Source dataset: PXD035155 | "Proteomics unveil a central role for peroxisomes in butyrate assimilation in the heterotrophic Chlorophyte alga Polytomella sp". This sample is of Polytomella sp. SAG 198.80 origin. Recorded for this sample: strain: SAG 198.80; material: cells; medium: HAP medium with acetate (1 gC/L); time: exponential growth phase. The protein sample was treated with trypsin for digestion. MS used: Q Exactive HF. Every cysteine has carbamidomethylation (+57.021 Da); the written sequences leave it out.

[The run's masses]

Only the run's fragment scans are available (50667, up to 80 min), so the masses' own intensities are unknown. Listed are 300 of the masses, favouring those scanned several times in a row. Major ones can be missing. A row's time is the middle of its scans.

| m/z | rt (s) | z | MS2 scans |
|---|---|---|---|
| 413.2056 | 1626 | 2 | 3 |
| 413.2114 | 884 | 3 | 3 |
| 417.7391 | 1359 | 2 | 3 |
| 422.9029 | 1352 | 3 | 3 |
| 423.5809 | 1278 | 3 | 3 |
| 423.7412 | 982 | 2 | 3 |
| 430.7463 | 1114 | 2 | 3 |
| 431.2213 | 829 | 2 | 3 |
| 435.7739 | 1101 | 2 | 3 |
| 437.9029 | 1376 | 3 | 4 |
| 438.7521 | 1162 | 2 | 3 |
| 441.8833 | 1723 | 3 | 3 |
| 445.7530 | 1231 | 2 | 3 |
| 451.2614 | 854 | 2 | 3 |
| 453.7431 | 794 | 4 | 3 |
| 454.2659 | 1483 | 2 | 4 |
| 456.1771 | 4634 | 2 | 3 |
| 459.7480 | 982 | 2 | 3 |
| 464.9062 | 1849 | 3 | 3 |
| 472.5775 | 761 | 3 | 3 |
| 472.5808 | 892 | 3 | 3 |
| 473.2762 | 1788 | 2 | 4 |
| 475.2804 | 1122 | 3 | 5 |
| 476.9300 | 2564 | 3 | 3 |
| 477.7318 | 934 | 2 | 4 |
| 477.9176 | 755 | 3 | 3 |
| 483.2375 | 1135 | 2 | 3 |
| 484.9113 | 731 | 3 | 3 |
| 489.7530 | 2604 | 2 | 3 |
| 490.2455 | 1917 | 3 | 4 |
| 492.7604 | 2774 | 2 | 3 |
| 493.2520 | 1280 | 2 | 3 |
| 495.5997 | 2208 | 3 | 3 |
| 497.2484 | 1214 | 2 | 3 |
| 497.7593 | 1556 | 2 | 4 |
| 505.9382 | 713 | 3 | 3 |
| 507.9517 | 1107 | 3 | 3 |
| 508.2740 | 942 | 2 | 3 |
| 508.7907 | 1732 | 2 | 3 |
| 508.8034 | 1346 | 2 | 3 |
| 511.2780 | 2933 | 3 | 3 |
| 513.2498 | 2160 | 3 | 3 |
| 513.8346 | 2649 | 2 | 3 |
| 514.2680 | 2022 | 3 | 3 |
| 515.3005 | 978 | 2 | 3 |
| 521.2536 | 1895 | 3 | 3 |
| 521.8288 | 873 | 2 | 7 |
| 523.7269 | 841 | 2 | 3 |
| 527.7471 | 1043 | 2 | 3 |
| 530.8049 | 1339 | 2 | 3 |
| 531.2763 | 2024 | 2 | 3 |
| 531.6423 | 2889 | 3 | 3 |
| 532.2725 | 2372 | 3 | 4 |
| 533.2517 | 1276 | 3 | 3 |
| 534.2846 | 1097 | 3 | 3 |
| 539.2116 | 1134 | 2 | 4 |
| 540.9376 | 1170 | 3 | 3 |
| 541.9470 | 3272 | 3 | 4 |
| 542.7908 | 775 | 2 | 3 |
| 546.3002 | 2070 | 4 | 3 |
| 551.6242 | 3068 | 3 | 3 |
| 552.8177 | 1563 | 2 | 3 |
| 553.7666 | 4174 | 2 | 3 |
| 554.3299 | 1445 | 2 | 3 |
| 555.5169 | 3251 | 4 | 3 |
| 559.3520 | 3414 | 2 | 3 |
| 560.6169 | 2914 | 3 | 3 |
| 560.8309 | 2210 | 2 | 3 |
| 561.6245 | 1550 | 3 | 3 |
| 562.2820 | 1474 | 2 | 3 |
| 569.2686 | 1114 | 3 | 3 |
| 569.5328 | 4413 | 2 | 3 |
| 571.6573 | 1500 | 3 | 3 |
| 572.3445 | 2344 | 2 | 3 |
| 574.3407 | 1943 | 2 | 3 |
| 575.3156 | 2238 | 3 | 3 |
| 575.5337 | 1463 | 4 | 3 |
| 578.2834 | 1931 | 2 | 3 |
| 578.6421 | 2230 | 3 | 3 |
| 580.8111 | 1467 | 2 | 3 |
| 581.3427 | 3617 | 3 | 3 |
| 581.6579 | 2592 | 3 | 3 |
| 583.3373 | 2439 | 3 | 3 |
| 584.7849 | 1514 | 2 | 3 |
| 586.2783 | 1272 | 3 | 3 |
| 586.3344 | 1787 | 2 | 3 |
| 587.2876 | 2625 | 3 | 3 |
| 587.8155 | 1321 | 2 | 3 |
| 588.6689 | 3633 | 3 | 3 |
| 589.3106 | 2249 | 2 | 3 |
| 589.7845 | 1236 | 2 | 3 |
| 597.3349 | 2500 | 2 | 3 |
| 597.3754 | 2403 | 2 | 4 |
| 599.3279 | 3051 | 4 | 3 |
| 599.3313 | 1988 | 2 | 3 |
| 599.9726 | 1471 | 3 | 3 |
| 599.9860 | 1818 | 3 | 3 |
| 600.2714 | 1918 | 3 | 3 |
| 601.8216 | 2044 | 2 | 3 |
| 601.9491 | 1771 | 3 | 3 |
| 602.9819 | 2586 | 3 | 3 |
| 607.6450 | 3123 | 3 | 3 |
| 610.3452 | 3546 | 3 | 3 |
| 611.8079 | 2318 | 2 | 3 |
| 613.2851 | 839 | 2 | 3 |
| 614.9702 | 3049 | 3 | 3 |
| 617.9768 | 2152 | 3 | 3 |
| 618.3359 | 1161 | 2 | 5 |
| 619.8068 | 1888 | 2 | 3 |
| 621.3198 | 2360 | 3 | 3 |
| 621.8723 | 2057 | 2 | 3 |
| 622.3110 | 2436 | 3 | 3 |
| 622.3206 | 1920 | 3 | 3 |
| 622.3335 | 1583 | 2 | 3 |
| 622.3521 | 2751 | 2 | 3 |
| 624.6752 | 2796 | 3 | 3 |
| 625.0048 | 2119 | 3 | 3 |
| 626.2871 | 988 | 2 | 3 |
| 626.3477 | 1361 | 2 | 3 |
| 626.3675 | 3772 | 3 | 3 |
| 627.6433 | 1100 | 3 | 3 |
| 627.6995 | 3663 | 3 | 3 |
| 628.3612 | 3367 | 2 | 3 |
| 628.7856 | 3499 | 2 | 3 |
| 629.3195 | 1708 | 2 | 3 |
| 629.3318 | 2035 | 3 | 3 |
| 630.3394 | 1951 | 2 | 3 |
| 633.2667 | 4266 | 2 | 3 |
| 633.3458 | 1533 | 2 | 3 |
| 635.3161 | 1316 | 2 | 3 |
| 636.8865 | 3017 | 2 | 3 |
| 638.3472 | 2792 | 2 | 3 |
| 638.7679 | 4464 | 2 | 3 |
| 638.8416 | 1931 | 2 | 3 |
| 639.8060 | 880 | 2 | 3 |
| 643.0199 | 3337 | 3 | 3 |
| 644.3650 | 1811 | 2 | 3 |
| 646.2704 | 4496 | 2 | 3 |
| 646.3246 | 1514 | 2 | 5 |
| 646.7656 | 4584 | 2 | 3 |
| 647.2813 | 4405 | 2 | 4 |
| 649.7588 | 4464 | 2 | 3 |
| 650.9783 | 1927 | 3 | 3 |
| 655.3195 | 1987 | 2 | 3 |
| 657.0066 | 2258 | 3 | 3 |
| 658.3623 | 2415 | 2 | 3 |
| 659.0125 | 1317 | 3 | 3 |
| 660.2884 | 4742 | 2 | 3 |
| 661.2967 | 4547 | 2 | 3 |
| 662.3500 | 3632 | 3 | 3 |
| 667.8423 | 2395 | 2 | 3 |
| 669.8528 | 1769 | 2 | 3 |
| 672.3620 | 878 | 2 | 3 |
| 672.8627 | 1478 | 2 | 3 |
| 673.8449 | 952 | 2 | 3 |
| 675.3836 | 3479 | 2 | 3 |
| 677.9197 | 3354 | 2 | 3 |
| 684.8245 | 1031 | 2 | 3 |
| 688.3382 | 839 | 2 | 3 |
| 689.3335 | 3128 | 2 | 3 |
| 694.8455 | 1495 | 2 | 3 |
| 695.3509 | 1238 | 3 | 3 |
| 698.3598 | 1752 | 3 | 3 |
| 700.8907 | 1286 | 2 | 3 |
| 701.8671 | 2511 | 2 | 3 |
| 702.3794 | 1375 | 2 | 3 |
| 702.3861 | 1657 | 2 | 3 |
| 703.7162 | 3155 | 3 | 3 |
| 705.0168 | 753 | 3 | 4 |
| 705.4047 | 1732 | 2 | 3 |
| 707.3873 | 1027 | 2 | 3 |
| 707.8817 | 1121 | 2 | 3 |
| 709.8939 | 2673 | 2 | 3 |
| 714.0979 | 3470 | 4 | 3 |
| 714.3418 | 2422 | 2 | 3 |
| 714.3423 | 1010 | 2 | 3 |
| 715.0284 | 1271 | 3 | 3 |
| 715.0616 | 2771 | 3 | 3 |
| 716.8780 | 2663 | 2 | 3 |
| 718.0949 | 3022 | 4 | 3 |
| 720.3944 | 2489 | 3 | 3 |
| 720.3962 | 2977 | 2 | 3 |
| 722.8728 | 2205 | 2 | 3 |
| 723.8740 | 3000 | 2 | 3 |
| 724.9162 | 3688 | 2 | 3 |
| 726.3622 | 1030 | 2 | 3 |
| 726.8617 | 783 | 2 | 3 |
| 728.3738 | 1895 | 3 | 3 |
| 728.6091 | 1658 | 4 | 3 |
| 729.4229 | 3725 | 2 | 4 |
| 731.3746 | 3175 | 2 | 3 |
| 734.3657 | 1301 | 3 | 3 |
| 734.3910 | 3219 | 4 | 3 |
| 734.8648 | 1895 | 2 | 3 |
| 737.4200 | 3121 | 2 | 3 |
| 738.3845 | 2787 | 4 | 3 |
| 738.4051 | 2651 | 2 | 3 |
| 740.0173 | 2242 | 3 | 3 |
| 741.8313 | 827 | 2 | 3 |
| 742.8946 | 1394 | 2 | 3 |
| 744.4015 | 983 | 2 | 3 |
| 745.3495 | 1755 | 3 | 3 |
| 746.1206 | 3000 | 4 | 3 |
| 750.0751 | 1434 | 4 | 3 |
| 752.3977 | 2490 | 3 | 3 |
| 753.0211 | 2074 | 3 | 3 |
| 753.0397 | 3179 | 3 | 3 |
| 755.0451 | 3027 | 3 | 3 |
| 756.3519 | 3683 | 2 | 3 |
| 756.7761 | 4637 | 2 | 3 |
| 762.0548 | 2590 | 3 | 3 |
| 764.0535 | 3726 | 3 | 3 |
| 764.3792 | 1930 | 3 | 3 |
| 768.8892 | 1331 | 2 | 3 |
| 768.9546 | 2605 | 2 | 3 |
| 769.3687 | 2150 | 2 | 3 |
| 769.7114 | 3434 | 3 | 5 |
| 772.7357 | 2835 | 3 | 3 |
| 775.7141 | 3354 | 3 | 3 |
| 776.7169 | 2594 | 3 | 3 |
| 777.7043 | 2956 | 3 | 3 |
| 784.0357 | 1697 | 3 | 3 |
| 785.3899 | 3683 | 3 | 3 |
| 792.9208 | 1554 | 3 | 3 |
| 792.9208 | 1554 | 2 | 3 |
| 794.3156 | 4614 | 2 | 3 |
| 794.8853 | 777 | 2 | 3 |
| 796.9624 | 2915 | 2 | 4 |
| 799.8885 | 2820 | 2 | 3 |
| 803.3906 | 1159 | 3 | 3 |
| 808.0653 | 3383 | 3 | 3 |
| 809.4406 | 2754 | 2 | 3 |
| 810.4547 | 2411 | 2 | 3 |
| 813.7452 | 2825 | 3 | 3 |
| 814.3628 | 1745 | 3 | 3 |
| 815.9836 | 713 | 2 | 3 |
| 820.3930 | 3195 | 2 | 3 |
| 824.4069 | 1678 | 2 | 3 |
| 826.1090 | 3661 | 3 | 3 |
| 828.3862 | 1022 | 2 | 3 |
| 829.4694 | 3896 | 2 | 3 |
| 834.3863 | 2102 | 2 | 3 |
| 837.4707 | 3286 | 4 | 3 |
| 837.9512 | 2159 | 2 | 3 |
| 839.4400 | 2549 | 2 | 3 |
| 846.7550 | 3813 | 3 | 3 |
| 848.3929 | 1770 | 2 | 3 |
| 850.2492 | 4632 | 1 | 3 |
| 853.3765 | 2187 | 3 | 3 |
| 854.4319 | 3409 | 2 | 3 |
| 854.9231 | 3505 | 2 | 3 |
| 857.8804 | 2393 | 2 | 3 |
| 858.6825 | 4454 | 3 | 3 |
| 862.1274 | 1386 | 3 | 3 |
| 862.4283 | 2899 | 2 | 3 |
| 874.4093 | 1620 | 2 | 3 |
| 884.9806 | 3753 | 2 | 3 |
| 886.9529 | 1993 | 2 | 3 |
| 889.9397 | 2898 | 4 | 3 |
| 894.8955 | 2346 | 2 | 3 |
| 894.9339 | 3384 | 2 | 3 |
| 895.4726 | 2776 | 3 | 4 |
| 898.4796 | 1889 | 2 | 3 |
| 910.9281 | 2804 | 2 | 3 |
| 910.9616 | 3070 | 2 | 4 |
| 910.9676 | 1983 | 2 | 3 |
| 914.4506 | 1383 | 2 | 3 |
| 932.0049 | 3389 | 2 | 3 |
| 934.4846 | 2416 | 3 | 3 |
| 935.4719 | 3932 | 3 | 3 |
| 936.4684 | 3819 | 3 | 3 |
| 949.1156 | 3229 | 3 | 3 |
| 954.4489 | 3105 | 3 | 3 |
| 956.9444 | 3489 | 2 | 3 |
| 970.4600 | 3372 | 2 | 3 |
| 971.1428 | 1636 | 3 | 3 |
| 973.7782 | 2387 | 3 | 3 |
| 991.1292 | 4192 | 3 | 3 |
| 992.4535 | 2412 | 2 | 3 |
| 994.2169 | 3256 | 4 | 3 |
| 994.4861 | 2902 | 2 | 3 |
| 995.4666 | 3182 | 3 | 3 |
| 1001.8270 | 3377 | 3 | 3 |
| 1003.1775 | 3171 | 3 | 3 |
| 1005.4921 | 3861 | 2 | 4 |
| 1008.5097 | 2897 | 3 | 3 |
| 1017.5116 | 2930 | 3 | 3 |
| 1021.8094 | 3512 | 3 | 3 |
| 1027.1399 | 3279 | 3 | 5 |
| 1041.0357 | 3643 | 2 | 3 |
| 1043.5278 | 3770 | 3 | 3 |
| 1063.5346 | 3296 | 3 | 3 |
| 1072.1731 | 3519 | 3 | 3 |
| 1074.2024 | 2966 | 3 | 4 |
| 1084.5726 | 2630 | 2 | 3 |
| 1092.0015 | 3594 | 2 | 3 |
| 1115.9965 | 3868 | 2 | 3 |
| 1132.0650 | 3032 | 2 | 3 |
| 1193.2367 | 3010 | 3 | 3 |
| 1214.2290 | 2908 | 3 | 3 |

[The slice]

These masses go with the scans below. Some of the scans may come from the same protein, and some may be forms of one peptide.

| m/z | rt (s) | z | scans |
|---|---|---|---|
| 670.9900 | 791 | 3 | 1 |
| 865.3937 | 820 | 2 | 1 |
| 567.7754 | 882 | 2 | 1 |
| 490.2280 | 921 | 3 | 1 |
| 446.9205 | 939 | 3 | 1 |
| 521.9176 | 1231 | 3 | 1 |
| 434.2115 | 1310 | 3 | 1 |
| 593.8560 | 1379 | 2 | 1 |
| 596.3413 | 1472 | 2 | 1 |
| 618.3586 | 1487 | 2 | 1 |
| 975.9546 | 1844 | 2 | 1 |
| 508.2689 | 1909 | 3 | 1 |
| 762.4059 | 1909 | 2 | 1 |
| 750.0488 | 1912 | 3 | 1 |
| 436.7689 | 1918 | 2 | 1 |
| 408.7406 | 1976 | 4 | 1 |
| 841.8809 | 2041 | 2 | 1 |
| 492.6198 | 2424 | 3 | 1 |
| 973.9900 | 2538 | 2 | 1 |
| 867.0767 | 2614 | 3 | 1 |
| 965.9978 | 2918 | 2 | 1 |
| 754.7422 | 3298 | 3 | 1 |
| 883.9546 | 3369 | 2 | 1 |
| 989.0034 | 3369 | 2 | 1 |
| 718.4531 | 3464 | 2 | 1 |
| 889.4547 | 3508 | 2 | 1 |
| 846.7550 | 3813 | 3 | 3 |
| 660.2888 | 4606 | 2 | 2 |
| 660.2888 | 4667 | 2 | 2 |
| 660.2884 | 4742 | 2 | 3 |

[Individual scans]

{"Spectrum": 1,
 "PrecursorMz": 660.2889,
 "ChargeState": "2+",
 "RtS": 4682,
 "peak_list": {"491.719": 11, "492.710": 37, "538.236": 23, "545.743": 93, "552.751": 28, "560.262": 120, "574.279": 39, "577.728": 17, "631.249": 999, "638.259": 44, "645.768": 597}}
Likeliest peptide: no confident match

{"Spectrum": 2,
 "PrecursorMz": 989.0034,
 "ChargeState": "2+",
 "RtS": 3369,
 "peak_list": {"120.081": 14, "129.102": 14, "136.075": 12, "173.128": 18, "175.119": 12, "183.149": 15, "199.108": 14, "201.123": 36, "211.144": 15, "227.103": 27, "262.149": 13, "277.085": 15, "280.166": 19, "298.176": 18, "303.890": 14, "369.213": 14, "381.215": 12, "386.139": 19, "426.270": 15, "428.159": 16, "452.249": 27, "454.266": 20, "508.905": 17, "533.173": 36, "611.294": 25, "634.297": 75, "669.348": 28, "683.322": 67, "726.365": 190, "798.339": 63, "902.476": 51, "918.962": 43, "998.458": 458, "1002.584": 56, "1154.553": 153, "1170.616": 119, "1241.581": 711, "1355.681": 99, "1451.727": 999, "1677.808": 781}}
Likeliest peptide: SLVPEPLSGVSIDEFMTR [99%]
Protein: Homoserine dehydrogenase (PPAR00522_LOCUS6714, A0A7S0YDF7, Polytomella parva)
Peaks accounted for:
175.119: y1
683.322: y5
798.339: y6
998.458: y8
1154.553: y10
1241.581: y11
1451.727: y13
726.365: y13(2+)
1677.808: y15
201.123: b2
173.128: a2
183.149: int(PL-CO)
199.108: int(PE-CO)
211.144: int(PL)
227.103: int(PE)
280.166: int(PLS-H2O)
298.176: int(PLS)
454.266: int(PLSGV)
120.081: imm(F)

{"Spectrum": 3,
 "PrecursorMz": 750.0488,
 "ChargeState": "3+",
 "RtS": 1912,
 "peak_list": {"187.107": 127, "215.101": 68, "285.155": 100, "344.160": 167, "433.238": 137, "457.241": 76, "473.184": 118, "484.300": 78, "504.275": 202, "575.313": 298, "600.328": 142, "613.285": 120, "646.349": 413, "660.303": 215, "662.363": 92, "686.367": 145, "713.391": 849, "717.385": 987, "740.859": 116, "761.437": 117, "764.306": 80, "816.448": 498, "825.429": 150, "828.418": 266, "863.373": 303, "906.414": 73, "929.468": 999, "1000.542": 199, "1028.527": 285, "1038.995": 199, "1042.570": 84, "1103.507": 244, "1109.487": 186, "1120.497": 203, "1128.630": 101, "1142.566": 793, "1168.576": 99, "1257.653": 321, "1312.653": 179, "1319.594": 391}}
Likeliest peptide: DVEEYQVKEQALVAAAAAQSK [99%]
Protein: MICOS complex subunit MIC60 (PPAR00522_LOCUS6704, A0A7S0URZ6, Polytomella parva)
Peaks accounted for:
433.238: y4
504.275: y5
575.313: y6
646.349: y7
717.385: y8
816.448: y9
1128.630: y12
215.101: b2
473.184: b4
764.306: b6
863.373: b7
1120.497: b9
1319.594: b11
660.303: b11(2+)
828.418: b15-H2O(2+)
187.107: a2
285.155: int(AAAA)
457.241: int(KEQA)

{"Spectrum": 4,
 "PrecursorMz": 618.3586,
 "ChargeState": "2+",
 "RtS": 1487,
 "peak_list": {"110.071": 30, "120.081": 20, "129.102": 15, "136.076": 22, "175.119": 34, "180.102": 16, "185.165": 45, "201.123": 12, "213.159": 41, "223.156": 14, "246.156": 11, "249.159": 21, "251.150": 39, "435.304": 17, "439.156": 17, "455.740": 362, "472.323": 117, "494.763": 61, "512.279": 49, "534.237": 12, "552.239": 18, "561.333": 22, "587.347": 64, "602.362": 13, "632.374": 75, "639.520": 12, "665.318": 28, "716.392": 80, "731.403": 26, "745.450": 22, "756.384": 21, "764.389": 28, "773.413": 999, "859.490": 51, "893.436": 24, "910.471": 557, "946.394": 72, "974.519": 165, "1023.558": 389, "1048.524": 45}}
Likeliest peptide: LVLHGEDLLAR [99%]
Protein: NADH dehydrogenase [ubiquinone] 1 beta subcomplex subunit 9 (PPAR00522_LOCUS1245, A0A7S0UJY7, Polytomella parva)
Peaks accounted for:
175.119: y1
246.156: y2
472.323: y4
587.347: y5
716.392: y6
773.413: y7
910.471: y8
455.740: y8(2+)
1023.558: y9
512.279: y9(2+)
213.159: b2
764.389: b7
756.384: y7-NH3
185.165: a2
223.156: int(LH-CO)
251.150: int(LH)
439.156: int(HGED)
110.071: imm(H)

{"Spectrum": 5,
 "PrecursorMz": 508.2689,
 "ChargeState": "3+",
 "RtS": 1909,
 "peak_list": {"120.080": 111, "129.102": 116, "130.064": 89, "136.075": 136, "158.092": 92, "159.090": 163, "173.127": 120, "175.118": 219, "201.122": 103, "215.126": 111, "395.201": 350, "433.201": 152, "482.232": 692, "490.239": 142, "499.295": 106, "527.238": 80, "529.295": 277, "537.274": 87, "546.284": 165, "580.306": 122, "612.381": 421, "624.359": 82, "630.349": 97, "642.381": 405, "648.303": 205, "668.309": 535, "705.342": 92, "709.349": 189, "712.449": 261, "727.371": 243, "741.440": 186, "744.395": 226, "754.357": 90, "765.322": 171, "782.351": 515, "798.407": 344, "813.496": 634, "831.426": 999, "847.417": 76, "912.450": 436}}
Likeliest peptide: TGLKEIVNWSYGR [99%]
Protein: NADH dehydrogenase [ubiquinone] 1 beta subcomplex subunit 9 (PPAR00522_LOCUS1245, A0A7S0UJY7, Polytomella parva)
Peaks accounted for:
175.118: y1
395.201: y3
482.232: y4
668.309: y5
782.351: y6
529.295: b5
642.381: b6
741.440: b7
158.092: y1-NH3
765.322: y6-NH3
136.075: imm(Y)
159.090: imm(W)

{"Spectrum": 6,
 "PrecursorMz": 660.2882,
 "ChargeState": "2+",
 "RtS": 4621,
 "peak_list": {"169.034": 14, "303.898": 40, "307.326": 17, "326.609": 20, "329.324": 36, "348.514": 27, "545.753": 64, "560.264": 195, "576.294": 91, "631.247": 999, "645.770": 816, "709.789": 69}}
Likeliest peptide: unknown

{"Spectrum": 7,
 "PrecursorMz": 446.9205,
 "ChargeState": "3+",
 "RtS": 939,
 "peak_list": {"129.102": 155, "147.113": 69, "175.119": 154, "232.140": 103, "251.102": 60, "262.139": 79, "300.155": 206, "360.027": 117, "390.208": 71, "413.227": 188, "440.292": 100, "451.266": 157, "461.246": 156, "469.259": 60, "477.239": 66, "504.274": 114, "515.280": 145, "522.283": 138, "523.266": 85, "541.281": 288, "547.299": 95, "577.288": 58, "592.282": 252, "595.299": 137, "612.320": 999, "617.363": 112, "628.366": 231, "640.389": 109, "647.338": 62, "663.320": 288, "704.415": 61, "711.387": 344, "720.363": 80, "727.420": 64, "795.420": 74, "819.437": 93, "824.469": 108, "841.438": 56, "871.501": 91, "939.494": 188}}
Likeliest peptide: SKLADLVAQTHR [98%]
Protein: MICOS complex subunit MIC60 (PPAR00522_LOCUS6704, A0A7S0URZ6, Polytomella parva)
Peaks accounted for:
175.119: y1
413.227: y3
541.281: y4
612.320: y5
711.387: y6
824.469: y7
939.494: y8
515.280: b5
628.366: b6
523.266: y4-H2O
262.139: y4-H2O(2+)
595.299: y5-NH3
461.246: y8-H2O(2+)
617.363: y11-H2O(2+)
300.155: int(LAD)

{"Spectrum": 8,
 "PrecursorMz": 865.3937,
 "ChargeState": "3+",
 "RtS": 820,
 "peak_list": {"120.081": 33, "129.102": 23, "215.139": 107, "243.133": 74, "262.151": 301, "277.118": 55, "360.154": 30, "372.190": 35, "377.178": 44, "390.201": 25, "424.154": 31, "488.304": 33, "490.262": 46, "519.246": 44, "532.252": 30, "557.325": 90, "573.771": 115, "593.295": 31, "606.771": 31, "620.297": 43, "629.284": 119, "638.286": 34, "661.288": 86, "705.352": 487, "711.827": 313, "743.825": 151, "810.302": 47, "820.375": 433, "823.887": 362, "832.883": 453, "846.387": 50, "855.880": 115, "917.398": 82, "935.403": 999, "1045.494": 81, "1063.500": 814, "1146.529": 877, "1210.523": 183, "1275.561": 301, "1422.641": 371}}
Likeliest peptide: none found

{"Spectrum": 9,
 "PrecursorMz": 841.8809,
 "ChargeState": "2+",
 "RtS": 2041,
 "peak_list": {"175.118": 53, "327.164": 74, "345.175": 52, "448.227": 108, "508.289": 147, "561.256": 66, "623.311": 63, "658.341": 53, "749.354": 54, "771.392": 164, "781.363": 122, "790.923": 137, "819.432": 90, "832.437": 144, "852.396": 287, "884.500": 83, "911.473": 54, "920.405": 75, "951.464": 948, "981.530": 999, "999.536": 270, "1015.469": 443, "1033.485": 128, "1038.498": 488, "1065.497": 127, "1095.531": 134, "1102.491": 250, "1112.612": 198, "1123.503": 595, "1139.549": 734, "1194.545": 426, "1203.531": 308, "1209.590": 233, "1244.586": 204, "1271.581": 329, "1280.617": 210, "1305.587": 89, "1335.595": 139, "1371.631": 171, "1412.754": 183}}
Likeliest peptide: LSCQAGDVAAFDWSR [99%]
Protein: Homoserine dehydrogenase (PPAR00522_LOCUS6714, A0A7S0YDF7, Polytomella parva)
Peaks accounted for:
175.118: y1
448.227: y3
781.363: y6
852.396: y7
951.464: y8
1123.503: y10
1194.545: y11
1305.587: y12-NH3
1102.491: b11-H2O

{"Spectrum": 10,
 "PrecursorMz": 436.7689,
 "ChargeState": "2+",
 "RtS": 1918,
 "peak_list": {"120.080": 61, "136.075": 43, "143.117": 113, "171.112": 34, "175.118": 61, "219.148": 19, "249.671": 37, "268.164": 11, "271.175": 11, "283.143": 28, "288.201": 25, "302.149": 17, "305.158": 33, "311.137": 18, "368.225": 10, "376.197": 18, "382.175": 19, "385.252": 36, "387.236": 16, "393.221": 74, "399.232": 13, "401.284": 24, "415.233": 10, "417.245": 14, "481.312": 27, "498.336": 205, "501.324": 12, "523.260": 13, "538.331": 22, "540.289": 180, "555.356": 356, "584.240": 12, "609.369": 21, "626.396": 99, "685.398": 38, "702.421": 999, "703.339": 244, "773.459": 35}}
Likeliest peptide: AVFGPLIR [98%]
Protein: Peptidase M16C associated domain-containing protein (PPAR00522_LOCUS9096, A0A7S0UVG3, Polytomella parva)
Peaks accounted for:
175.118: y1
288.201: y2
401.284: y3
498.336: y4
249.671: y4(2+)
555.356: y5
702.421: y6
171.112: b2
271.175: y2-NH3
481.312: y4-NH3
538.331: y5-NH3
685.398: y6-NH3
143.117: a2
268.164: int(GPL)
302.149: int(FGP)
415.233: int(FGPL)
120.080: imm(F)

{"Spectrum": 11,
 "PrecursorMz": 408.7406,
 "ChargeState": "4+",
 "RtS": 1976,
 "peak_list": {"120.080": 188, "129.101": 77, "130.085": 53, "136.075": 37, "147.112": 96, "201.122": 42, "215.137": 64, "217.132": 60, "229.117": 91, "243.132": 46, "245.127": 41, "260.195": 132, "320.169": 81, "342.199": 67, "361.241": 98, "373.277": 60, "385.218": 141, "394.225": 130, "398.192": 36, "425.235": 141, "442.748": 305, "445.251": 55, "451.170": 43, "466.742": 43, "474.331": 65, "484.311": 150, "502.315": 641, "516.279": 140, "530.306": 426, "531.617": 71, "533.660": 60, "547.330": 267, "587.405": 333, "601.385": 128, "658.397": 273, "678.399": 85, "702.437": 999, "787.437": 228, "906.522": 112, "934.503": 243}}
Likeliest peptide: RYPIKEPFVELLK [99%]
Protein: Peptidase M16C associated domain-containing protein (PPAR00522_LOCUS9096, A0A7S0UVG3, Polytomella parva)
Peaks accounted for:
147.112: y1
260.195: y2
373.277: y3
502.315: y4
601.385: y5
320.169: b2
530.306: b4
658.397: b5
787.437: b6
394.225: b6(2+)
442.748: b7(2+)
516.279: b8(2+)
129.101: y1-H2O
130.085: y1-NH3
484.311: y4-H2O
385.218: b6-H2O(2+)
201.122: int(VE-CO)
215.137: int(EL-CO)
217.132: int(PF-CO)
229.117: int(VE)
243.132: int(EL)
245.127: int(PF)
342.199: int(VEL)
120.080: imm(F)
136.075: imm(Y)

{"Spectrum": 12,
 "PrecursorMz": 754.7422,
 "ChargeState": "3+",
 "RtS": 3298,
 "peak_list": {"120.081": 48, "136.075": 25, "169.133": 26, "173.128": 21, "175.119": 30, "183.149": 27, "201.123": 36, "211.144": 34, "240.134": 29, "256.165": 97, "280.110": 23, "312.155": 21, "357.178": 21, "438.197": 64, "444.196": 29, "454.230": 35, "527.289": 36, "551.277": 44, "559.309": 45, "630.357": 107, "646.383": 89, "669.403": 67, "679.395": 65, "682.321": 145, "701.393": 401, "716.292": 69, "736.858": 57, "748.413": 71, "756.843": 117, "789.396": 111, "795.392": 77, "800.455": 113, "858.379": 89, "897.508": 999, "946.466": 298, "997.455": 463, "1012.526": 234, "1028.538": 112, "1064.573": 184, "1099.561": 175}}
Likeliest peptide: AALLPPNELMLSDPVAAEALAR [90%]
Protein: Peptidase M16C associated domain-containing protein (PPAR00522_LOCUS9096, A0A7S0UVG3, Polytomella parva)
Peaks accounted for:
175.119: y1
559.309: y5
630.357: y6
701.393: y7
800.455: y8
897.508: y9
1012.526: y10
1099.561: y11
256.165: b3
789.396: b8-NH3
173.128: int(LS-CO)
183.149: int(LP-CO)
201.123: int(LS)
211.144: int(LP)
312.155: int(DPV)
438.197: int(PPNE)
551.277: int(PPNEL)
682.321: int(PPNELM)

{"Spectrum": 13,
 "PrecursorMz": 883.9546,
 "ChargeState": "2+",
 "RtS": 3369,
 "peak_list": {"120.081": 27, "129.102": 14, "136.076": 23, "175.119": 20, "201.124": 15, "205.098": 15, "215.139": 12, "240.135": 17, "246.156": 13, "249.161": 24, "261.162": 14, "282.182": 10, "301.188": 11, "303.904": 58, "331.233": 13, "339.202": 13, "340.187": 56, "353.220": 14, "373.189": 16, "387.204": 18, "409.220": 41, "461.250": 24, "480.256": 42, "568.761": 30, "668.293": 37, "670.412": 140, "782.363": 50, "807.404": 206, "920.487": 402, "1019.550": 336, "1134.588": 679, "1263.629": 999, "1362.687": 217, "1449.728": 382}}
Likeliest peptide: FGLSVEDVLNNVAYAR [99%]
Protein: DNA repair protein RAD51 homolog (PPAR00522_LOCUS14286, A0A7S0YJI7, Polytomella parva)
Peaks accounted for:
175.119: y1
246.156: y2
409.220: y3
480.256: y4
807.404: y7
920.487: y8
1019.550: y9
1134.588: y10
1263.629: y11
1362.687: y12
1449.728: y13
205.098: b2
387.204: b4-H2O
201.124: int(LS)
120.081: imm(F)
136.076: imm(Y)

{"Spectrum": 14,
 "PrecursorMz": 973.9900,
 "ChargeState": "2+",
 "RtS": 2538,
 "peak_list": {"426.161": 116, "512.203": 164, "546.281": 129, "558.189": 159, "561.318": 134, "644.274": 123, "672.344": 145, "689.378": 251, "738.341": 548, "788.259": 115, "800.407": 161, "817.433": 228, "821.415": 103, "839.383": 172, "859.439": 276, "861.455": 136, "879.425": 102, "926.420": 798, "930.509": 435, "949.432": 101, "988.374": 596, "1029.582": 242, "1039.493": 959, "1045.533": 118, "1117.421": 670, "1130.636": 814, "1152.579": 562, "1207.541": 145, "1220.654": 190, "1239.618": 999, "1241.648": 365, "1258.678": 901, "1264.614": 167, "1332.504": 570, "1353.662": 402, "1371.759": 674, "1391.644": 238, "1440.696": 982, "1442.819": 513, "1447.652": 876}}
Likeliest peptide: GGM(+15.99)DGAAIQTVIQQTEALK [99%]
Protein: Peptidase M16C associated domain-containing protein (PPAR00522_LOCUS9096, A0A7S0UVG3, Polytomella parva)
Peaks accounted for:
561.318: y5
689.378: y6
817.433: y7
930.509: y8
1029.582: y9
1130.636: y10
1258.678: y11
1371.759: y12
1442.819: y13
672.344: y6-NH3
800.407: y7-NH3
1241.648: y11-NH3
512.203: b7-CH4SO
558.189: b7-H2O

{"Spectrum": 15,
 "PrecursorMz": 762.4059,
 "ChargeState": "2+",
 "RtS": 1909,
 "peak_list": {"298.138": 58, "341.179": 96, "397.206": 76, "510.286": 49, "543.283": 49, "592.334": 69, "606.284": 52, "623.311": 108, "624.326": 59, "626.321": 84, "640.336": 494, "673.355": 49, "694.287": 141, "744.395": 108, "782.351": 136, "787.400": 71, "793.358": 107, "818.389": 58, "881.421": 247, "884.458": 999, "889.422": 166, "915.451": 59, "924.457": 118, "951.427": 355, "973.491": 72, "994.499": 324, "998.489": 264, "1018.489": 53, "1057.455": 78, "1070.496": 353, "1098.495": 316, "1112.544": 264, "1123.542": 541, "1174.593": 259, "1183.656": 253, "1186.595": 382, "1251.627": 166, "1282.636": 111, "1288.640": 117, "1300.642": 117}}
Likeliest peptide: TGLKEIVNWSYGR via the M+1 peak [90%]
Protein: NADH dehydrogenase [ubiquinone] 1 beta subcomplex subunit 9 (PPAR00522_LOCUS1245, A0A7S0UJY7, Polytomella parva)
Peaks accounted for:
782.351: y6
881.421: y7
994.499: y8
1123.542: y9
1251.627: y10
626.321: y10(2+)

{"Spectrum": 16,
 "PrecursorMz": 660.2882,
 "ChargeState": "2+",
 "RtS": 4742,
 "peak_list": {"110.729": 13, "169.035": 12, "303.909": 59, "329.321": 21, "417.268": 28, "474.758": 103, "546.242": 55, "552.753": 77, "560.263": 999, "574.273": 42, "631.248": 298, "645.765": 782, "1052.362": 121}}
Likeliest peptide: EEEKDEQQER [40%]; or something unlisted [60%]
Protein: Uncharacterized protein (PPAR00522_LOCUS12284, A0A7S0V3M3, Polytomella parva), if the peptide is right
Peaks accounted for:
631.248: b5

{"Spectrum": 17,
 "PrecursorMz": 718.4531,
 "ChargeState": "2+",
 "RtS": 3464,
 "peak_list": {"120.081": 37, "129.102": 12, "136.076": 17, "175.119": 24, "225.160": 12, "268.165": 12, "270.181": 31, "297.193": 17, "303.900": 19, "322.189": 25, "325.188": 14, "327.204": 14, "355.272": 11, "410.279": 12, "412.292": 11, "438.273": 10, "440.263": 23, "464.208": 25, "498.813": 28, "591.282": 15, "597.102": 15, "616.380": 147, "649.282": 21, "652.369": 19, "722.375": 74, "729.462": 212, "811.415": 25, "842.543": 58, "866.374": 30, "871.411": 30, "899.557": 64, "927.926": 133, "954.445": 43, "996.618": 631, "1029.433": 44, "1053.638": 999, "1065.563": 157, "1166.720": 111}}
Likeliest peptide: VGLLGPGLIGSALLR [99%]
Protein: Homoserine dehydrogenase (PPAR00522_LOCUS6714, A0A7S0YDF7, Polytomella parva)
Peaks accounted for:
175.119: y1
616.380: y6
729.462: y7
842.543: y8
899.557: y9
996.618: y10
498.813: y10(2+)
1053.638: y11
1166.720: y12
270.181: b3
129.102: a2
268.165: int(LGP)
325.188: int(LGPG)
438.273: int(PGLIG)

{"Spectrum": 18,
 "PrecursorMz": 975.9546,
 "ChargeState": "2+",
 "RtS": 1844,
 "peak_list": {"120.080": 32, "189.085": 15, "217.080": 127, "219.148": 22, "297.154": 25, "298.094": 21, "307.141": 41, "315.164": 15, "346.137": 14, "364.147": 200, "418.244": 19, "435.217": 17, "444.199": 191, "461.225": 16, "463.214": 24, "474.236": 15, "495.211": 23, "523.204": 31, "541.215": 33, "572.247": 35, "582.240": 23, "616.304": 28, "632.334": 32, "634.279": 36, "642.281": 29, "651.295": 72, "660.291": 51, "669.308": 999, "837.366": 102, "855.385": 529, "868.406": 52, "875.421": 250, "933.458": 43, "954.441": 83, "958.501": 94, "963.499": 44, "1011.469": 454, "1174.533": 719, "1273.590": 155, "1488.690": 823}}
Likeliest peptide: SEFVGGTVYGVWPQHCK [99%]
Protein: NADH dehydrogenase [ubiquinone] 1 beta subcomplex subunit 9 (PPAR00522_LOCUS1245, A0A7S0UJY7, Polytomella parva)
Peaks accounted for:
307.141: y2
444.199: y3
669.308: y5
855.385: y6
1011.469: y8
1174.533: y9
1273.590: y10
1488.690: y13
217.080: b2
364.147: b3
463.214: b4
346.137: b3-H2O
660.291: b7-H2O
189.085: a2
435.217: a4
298.094: int(HC)
315.164: int(VGGT)
523.204: int(PQHC)
120.080: imm(F)

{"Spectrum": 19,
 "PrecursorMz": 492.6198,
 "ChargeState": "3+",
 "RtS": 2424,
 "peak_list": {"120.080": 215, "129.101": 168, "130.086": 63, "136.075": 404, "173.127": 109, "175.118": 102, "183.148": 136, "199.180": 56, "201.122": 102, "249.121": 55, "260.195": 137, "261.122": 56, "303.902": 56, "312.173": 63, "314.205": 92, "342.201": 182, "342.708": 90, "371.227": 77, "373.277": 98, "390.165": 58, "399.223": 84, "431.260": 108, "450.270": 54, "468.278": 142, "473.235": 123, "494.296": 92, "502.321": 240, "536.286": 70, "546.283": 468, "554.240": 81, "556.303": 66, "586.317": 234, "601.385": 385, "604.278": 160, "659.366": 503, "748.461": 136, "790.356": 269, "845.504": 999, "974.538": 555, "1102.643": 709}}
Compared with scan 11, the neutral mass is about 156.10 Da lighter. The peaks in common include that scan's y2, y3, y4 and y5.
Likeliest peptide: YPIKEPFVELLK [99%]
Protein: Peptidase M16C associated domain-containing protein (PPAR00522_LOCUS9096, A0A7S0UVG3, Polytomella parva)
Peaks accounted for:
260.195: y2
373.277: y3
502.321: y4
601.385: y5
748.461: y6
845.504: y7
1102.643: y9
261.122: b2
974.538: b8
129.101: y1-H2O
130.086: y1-NH3
342.201: int(VEL)
371.227: int(IKE)
468.278: int(PIKE)
473.235: int(EPFV)
586.317: int(PFVEL)
120.080: imm(F)
136.075: imm(Y)

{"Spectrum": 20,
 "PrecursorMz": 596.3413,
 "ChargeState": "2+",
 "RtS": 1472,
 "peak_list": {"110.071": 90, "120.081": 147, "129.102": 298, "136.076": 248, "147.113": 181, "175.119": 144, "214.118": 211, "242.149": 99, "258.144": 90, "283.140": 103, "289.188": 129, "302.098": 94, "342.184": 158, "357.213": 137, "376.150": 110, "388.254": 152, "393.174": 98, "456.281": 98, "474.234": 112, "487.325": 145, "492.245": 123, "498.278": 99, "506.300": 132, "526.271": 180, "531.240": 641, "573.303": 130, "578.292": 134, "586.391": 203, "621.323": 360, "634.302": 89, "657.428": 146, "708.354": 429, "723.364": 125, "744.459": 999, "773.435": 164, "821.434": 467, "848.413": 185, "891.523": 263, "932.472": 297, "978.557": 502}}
Likeliest peptide: VNSFSAVVVAAK [99%]
Protein: Homoserine dehydrogenase (PPAR00522_LOCUS6714, A0A7S0YDF7, Polytomella parva)
Peaks accounted for:
147.113: y1
289.188: y3
388.254: y4
487.325: y5
586.391: y6
657.428: y7
744.459: y8
891.523: y9
978.557: y10
214.118: b2
129.102: y1-H2O
283.140: b3-H2O
242.149: int(VAA)
258.144: int(SAV)
357.213: int(SAVV)
393.174: int(SFSA)
120.081: imm(F)

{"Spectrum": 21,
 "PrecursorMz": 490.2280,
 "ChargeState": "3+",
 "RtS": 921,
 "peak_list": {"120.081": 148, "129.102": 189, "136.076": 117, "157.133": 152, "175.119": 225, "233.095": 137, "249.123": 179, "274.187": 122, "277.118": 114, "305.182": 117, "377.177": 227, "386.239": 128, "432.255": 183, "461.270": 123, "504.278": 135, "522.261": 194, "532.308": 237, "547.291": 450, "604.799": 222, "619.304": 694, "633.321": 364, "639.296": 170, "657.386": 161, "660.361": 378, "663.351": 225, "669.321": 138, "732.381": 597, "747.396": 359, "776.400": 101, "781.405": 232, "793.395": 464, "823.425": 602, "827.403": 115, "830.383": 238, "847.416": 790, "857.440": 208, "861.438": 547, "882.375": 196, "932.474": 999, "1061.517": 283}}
Likeliest peptide: MEFEANKELSDR [99%]
Protein: NADH dehydrogenase [ubiquinone] 1 beta subcomplex subunit 9 (PPAR00522_LOCUS1245, A0A7S0UJY7, Polytomella parva)
Peaks accounted for:
175.119: y1
377.177: y3
619.304: y5
747.396: y6
861.438: y7
932.474: y8
1061.517: y9
604.799: y10(2+)
669.321: y11(2+)
522.261: y9-H2O(2+)
233.095: a2
120.081: imm(F)

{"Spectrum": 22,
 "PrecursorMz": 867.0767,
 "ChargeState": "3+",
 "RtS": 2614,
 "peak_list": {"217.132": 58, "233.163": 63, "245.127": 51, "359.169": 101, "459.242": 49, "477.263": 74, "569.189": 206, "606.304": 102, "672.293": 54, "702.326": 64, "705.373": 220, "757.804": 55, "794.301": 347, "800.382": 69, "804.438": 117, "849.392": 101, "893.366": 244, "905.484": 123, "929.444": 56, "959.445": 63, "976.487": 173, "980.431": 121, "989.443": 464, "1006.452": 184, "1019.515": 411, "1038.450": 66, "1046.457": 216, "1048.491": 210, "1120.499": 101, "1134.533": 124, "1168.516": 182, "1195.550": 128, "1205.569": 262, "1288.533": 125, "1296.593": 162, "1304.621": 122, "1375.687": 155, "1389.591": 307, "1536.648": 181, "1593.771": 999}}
Likeliest peptide: HDSGGDPQVIPSLTFAQFQDFHR [90%]
Protein: Peptidase M16C associated domain-containing protein (PPAR00522_LOCUS9096, A0A7S0UVG3, Polytomella parva)
Peaks accounted for:
459.242: y3
702.326: y5
849.392: y6
1048.491: y8
1195.550: y9
1296.593: y10
1593.771: y13
569.189: b6
794.301: b8
893.366: b9
1006.452: b10
959.445: y7-H2O

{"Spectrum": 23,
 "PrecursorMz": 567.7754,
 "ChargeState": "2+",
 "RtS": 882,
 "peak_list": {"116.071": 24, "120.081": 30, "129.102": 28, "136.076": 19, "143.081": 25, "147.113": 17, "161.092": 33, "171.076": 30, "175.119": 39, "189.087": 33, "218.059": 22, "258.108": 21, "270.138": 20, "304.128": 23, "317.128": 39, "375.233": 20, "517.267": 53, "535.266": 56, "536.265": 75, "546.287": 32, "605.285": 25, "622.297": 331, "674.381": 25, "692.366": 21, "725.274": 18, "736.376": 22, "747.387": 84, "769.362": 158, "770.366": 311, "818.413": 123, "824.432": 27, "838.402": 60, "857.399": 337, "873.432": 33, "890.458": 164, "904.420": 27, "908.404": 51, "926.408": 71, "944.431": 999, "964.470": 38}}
Likeliest peptide: CGVASEAEALK [90%]
Protein: Methyltransferase FkbM domain-containing protein (PPAR00522_LOCUS10330, A0A7S0V0L3, Polytomella parva)
Peaks accounted for:
147.113: y1
747.387: y7
218.059: b2
317.128: b3
129.102: y1-H2O
Probably mixed in: STSSFSCLSR, 2+, precursor 566.26. Ions: y1 175.119, b2 189.087, y3 375.233, y4 535.266, y5 622.297, y6 769.362

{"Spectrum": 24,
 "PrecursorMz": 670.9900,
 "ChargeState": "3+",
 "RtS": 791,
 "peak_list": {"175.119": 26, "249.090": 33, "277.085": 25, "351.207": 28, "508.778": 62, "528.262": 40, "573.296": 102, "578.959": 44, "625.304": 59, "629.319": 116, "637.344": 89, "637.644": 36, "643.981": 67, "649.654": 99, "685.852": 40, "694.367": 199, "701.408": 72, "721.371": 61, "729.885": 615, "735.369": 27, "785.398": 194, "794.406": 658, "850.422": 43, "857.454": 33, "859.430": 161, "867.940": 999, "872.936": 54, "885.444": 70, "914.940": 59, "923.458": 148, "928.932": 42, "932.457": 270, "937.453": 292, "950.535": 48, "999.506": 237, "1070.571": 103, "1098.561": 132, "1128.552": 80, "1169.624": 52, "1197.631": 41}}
Likeliest peptide: M(+15.99)EFEANKELSDREQIR [99%]
Protein: NADH dehydrogenase [ubiquinone] 1 beta subcomplex subunit 9 (PPAR00522_LOCUS1245, A0A7S0UJY7, Polytomella parva)
Peaks accounted for:
175.119: y1
701.408: y5
351.207: y5(2+)
508.778: y8(2+)
573.296: y9(2+)
637.344: y10(2+)
694.367: y11(2+)
729.885: y12(2+)
794.406: y13(2+)
867.940: y14(2+)
578.959: y14(3+)
932.457: y15(2+)
277.085: b2
685.852: y11-NH3(2+)
721.371: y12-NH3(2+)
785.398: y13-H2O(2+)
859.430: y14-NH3(2+)
923.458: y15-H2O(2+)
249.090: a2
649.654: p-CH4SO(3+)

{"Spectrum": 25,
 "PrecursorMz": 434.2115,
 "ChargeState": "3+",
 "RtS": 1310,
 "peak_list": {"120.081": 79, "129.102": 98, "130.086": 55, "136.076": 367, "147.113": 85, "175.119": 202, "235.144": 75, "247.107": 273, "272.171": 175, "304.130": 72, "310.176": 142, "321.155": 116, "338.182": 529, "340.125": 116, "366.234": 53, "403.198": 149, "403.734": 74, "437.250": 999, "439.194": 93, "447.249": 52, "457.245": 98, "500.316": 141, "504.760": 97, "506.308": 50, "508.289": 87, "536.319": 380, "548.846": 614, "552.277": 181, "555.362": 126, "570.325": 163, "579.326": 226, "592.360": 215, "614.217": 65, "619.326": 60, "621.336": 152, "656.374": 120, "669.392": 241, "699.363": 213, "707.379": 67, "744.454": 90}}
Likeliest peptide: EYDSHVLFYK [99%]
Protein: Peptidase M16C associated domain-containing protein (PPAR00522_LOCUS9096, A0A7S0UVG3, Polytomella parva)
Peaks accounted for:
147.113: y1
310.176: y2
457.245: y3
570.325: y4
669.392: y5
403.734: y6(2+)
447.249: y7(2+)
504.760: y8(2+)
129.102: y1-H2O
130.086: y1-NH3
614.217: b5-H2O
340.125: int(DSH)
437.250: int(SHVL)
439.194: int(DSHV)
120.081: imm(F)
136.076: imm(Y)

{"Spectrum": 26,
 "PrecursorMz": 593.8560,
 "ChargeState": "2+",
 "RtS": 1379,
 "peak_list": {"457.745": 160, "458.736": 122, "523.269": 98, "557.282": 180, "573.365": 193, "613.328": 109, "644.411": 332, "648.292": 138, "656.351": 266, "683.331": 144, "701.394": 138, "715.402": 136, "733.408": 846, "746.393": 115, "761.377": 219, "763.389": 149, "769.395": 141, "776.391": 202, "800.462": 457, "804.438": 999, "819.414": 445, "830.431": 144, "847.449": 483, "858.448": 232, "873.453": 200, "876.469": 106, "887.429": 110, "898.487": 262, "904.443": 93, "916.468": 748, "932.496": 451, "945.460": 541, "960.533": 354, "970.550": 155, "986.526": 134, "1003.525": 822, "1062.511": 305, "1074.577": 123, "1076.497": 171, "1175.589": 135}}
Likeliest peptide: LLLNPLNHPR [90%]
Protein: MICOS complex subunit MIC60 (PPAR00522_LOCUS6704, A0A7S0URZ6, Polytomella parva)
Peaks accounted for:
523.269: y4
733.408: y6
847.449: y7
960.533: y8
830.431: y7-NH3

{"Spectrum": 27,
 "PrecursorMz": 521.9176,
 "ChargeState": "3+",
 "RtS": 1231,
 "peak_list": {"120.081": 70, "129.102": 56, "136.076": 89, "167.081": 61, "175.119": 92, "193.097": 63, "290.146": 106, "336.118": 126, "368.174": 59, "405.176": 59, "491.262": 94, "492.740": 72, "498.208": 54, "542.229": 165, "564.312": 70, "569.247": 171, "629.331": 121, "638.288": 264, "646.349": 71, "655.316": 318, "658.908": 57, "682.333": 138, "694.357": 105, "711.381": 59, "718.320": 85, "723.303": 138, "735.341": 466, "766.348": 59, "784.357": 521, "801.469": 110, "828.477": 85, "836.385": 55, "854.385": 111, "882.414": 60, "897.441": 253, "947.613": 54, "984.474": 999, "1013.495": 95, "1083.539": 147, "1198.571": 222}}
Likeliest peptide: TMQHALFPDNAYR [99%]
Protein: Peptidase M16C associated domain-containing protein (PPAR00522_LOCUS9096, A0A7S0UVG3, Polytomella parva)
Peaks accounted for:
175.119: y1
638.288: y5
735.341: y6
368.174: y6(2+)
882.414: y7
498.208: b4
569.247: b5
682.333: b6
718.320: y6-NH3
120.081: imm(F)
136.076: imm(Y)

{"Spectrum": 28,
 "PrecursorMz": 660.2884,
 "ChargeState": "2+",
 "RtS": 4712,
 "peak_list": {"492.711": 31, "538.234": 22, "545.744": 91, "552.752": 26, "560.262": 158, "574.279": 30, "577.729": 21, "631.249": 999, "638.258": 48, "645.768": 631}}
Likeliest peptide: unidentified

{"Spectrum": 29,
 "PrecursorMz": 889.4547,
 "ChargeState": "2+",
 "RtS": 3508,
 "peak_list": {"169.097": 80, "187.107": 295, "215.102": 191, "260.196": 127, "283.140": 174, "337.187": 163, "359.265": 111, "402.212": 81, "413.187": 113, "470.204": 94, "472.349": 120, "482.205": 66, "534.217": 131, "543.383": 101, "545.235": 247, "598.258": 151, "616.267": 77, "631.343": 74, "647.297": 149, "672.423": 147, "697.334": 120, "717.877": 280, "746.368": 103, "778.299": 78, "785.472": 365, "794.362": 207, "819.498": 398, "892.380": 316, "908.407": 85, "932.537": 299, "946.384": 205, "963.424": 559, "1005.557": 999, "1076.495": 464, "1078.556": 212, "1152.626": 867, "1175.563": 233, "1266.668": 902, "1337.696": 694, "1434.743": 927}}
Likeliest peptide: DVEPANFDAFEALVIK [99%]
Protein: Peptidase M16C associated domain-containing protein (PPAR00522_LOCUS9096, A0A7S0UVG3, Polytomella parva)
Peaks accounted for:
260.196: y2
359.265: y3
472.349: y4
543.383: y5
672.423: y6
819.498: y7
1005.557: y9
1152.626: y10
1266.668: y11
1337.696: y12
1434.743: y13
717.877: y13(2+)
215.102: b2
187.107: a2
169.097: int(PA)
283.140: int(PAN)
545.235: int(PANFD)
616.267: int(PANFDA)

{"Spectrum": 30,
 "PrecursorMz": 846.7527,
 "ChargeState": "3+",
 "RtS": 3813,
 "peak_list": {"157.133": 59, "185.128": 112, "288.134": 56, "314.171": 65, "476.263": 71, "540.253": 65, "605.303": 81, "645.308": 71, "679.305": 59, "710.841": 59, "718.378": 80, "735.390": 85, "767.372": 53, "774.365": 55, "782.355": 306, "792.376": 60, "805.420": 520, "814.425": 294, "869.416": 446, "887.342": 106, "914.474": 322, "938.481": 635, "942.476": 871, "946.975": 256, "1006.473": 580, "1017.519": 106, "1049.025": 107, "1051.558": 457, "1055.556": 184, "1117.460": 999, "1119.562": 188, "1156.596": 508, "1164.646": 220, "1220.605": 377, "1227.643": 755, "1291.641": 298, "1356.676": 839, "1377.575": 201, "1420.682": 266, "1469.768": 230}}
Likeliest peptide: LAEEGFSLSALEATLHSIEFAM(+15.99)R [90%]
Protein: Peptidase M16C associated domain-containing protein (PPAR00522_LOCUS9096, A0A7S0UVG3, Polytomella parva)
Peaks accounted for:
540.253: y4
869.416: y7
1006.473: y8
1119.562: y9
1220.605: y10
1291.641: y11
1420.682: y12
710.841: y12(2+)
185.128: b2
314.171: b3
476.263: y4-CH4SO
605.303: y5-CH4SO
805.420: y7-CH4SO
942.476: y8-CH4SO
1055.556: y9-CH4SO
1227.643: y11-CH4SO
1469.768: y13-CH4SO
157.133: a2

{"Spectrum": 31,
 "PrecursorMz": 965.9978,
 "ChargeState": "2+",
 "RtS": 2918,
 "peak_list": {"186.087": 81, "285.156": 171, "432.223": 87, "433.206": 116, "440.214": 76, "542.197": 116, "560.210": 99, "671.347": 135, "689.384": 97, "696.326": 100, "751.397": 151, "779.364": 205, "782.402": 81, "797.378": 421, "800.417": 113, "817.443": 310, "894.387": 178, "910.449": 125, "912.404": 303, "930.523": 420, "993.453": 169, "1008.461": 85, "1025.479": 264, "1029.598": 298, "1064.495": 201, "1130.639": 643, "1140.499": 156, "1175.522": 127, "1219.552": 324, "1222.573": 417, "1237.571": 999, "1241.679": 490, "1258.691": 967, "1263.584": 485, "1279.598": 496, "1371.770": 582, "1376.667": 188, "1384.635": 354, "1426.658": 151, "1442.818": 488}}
Against scan 14, this peptide measures about 15.98 Da lighter. Recurring here: that scan's y6, y7, y8, y9, y10, y11, y12 and y13.
Likeliest peptide: GGMDGAAIQTVIQQTEALK [90%]
Protein: Peptidase M16C associated domain-containing protein (PPAR00522_LOCUS9096, A0A7S0UVG3, Polytomella parva)
Peaks accounted for:
689.384: y6
817.443: y7
930.523: y8
1029.598: y9
1130.639: y10
1258.691: y11
1371.770: y12
1442.818: y13
560.210: b7
800.417: y7-NH3
1241.679: y11-NH3
542.197: b7-H2O

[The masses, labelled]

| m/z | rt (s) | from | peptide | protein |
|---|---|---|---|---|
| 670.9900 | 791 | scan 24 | M(+15.99)EFEANKELSDREQIR | NADH dehydrogenase [ubiquinone] 1 beta subcomplex subunit 9 (A0A7S0UJY7) |
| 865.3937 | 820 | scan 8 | no label | - |
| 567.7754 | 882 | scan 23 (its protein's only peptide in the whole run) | CGVASEAEALK | Methyltransferase FkbM domain-containing protein (A0A7S0V0L3) (rests on one peptide) |
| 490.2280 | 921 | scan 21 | MEFEANKELSDR | NADH dehydrogenase [ubiquinone] 1 beta subcomplex subunit 9 (A0A7S0UJY7) |
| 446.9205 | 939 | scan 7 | SKLADLVAQTHR | MICOS complex subunit MIC60 (A0A7S0URZ6) |
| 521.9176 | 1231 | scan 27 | TMQHALFPDNAYR | Peptidase M16C associated domain-containing protein (A0A7S0UVG3) |
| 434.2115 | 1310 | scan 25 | EYDSHVLFYK | Peptidase M16C associated domain-containing protein (A0A7S0UVG3) |
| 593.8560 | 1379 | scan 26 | LLLNPLNHPR | MICOS complex subunit MIC60 (A0A7S0URZ6) |
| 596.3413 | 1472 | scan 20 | VNSFSAVVVAAK | Homoserine dehydrogenase (A0A7S0YDF7) |
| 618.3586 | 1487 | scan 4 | LVLHGEDLLAR | NADH dehydrogenase [ubiquinone] 1 beta subcomplex subunit 9 (A0A7S0UJY7) |
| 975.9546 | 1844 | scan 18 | SEFVGGTVYGVWPQHCK | NADH dehydrogenase [ubiquinone] 1 beta subcomplex subunit 9 (A0A7S0UJY7) |
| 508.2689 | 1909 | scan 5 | TGLKEIVNWSYGR | NADH dehydrogenase [ubiquinone] 1 beta subcomplex subunit 9 (A0A7S0UJY7) |
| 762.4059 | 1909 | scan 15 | TGLKEIVNWSYGR via the M+1 peak | NADH dehydrogenase [ubiquinone] 1 beta subcomplex subunit 9 (A0A7S0UJY7) |
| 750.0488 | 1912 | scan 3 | DVEEYQVKEQALVAAAAAQSK | MICOS complex subunit MIC60 (A0A7S0URZ6) |
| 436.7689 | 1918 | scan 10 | AVFGPLIR | Peptidase M16C associated domain-containing protein (A0A7S0UVG3) |
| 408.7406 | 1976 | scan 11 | RYPIKEPFVELLK | Peptidase M16C associated domain-containing protein (A0A7S0UVG3) |
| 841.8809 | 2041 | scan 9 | LSCQAGDVAAFDWSR | Homoserine dehydrogenase (A0A7S0YDF7) |
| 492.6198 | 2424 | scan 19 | YPIKEPFVELLK | Peptidase M16C associated domain-containing protein (A0A7S0UVG3) |
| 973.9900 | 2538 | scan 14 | GGM(+15.99)DGAAIQTVIQQTEALK | Peptidase M16C associated domain-containing protein (A0A7S0UVG3) |
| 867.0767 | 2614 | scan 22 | HDSGGDPQVIPSLTFAQFQDFHR | Peptidase M16C associated domain-containing protein (A0A7S0UVG3) |
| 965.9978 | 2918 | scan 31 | GGMDGAAIQTVIQQTEALK | Peptidase M16C associated domain-containing protein (A0A7S0UVG3) |
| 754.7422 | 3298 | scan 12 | AALLPPNELMLSDPVAAEALAR | Peptidase M16C associated domain-containing protein (A0A7S0UVG3) |
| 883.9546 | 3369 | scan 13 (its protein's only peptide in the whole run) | FGLSVEDVLNNVAYAR | DNA repair protein RAD51 homolog (A0A7S0YJI7) (rests on one peptide) |
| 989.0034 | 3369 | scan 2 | SLVPEPLSGVSIDEFMTR | Homoserine dehydrogenase (A0A7S0YDF7) |
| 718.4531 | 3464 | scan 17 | VGLLGPGLIGSALLR | Homoserine dehydrogenase (A0A7S0YDF7) |
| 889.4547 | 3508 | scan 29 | DVEPANFDAFEALVIK | Peptidase M16C associated domain-containing protein (A0A7S0UVG3) |
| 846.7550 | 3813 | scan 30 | LAEEGFSLSALEATLHSIEFAM(+15.99)R | Peptidase M16C associated domain-containing protein (A0A7S0UVG3) |
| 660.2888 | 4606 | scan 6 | no label | - |
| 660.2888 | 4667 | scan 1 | no label | - |
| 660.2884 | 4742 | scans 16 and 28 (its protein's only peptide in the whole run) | EEEKDEQQER (only a guess) | Uncharacterized protein (A0A7S0V3M3), if the peptide is right (rests on one peptide) |

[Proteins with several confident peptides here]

- Scans 2, 9, 17 and 20: 4 peptides of Homoserine dehydrogenase (PPAR00522_LOCUS6714, A0A7S0YDF7, Polytomella parva). These scans cover residues 5-19, 70-84, 200-211 and 254-271 of its 380 residues.
- Scans 3, 7 and 26: 3 peptides of MICOS complex subunit MIC60 (PPAR00522_LOCUS6704, A0A7S0URZ6, Polytomella parva). These scans cover residues 58-78, 120-131 and 155-164 of its 171 residues.
- Scans 4, 5, 15, 18, 21 and 24: 5 peptides of NADH dehydrogenase [ubiquinone] 1 beta subcomplex subunit 9 (PPAR00522_LOCUS1245, A0A7S0UJY7, Polytomella parva). These scans cover residues 21-33, 45-60, 62-72 and 82-98 of its 121 residues.
- Scans 10, 11, 12, 14, 19, 22, 25, 27, 29, 30 and 31: 10 peptides of Peptidase M16C associated domain-containing protein (PPAR00522_LOCUS9096, A0A7S0UVG3, Polytomella parva). These scans cover residues 139-148, 196-208, 299-334, 532-547, 552-574, 616-637, 642-649 and 686-704 of its 748 residues.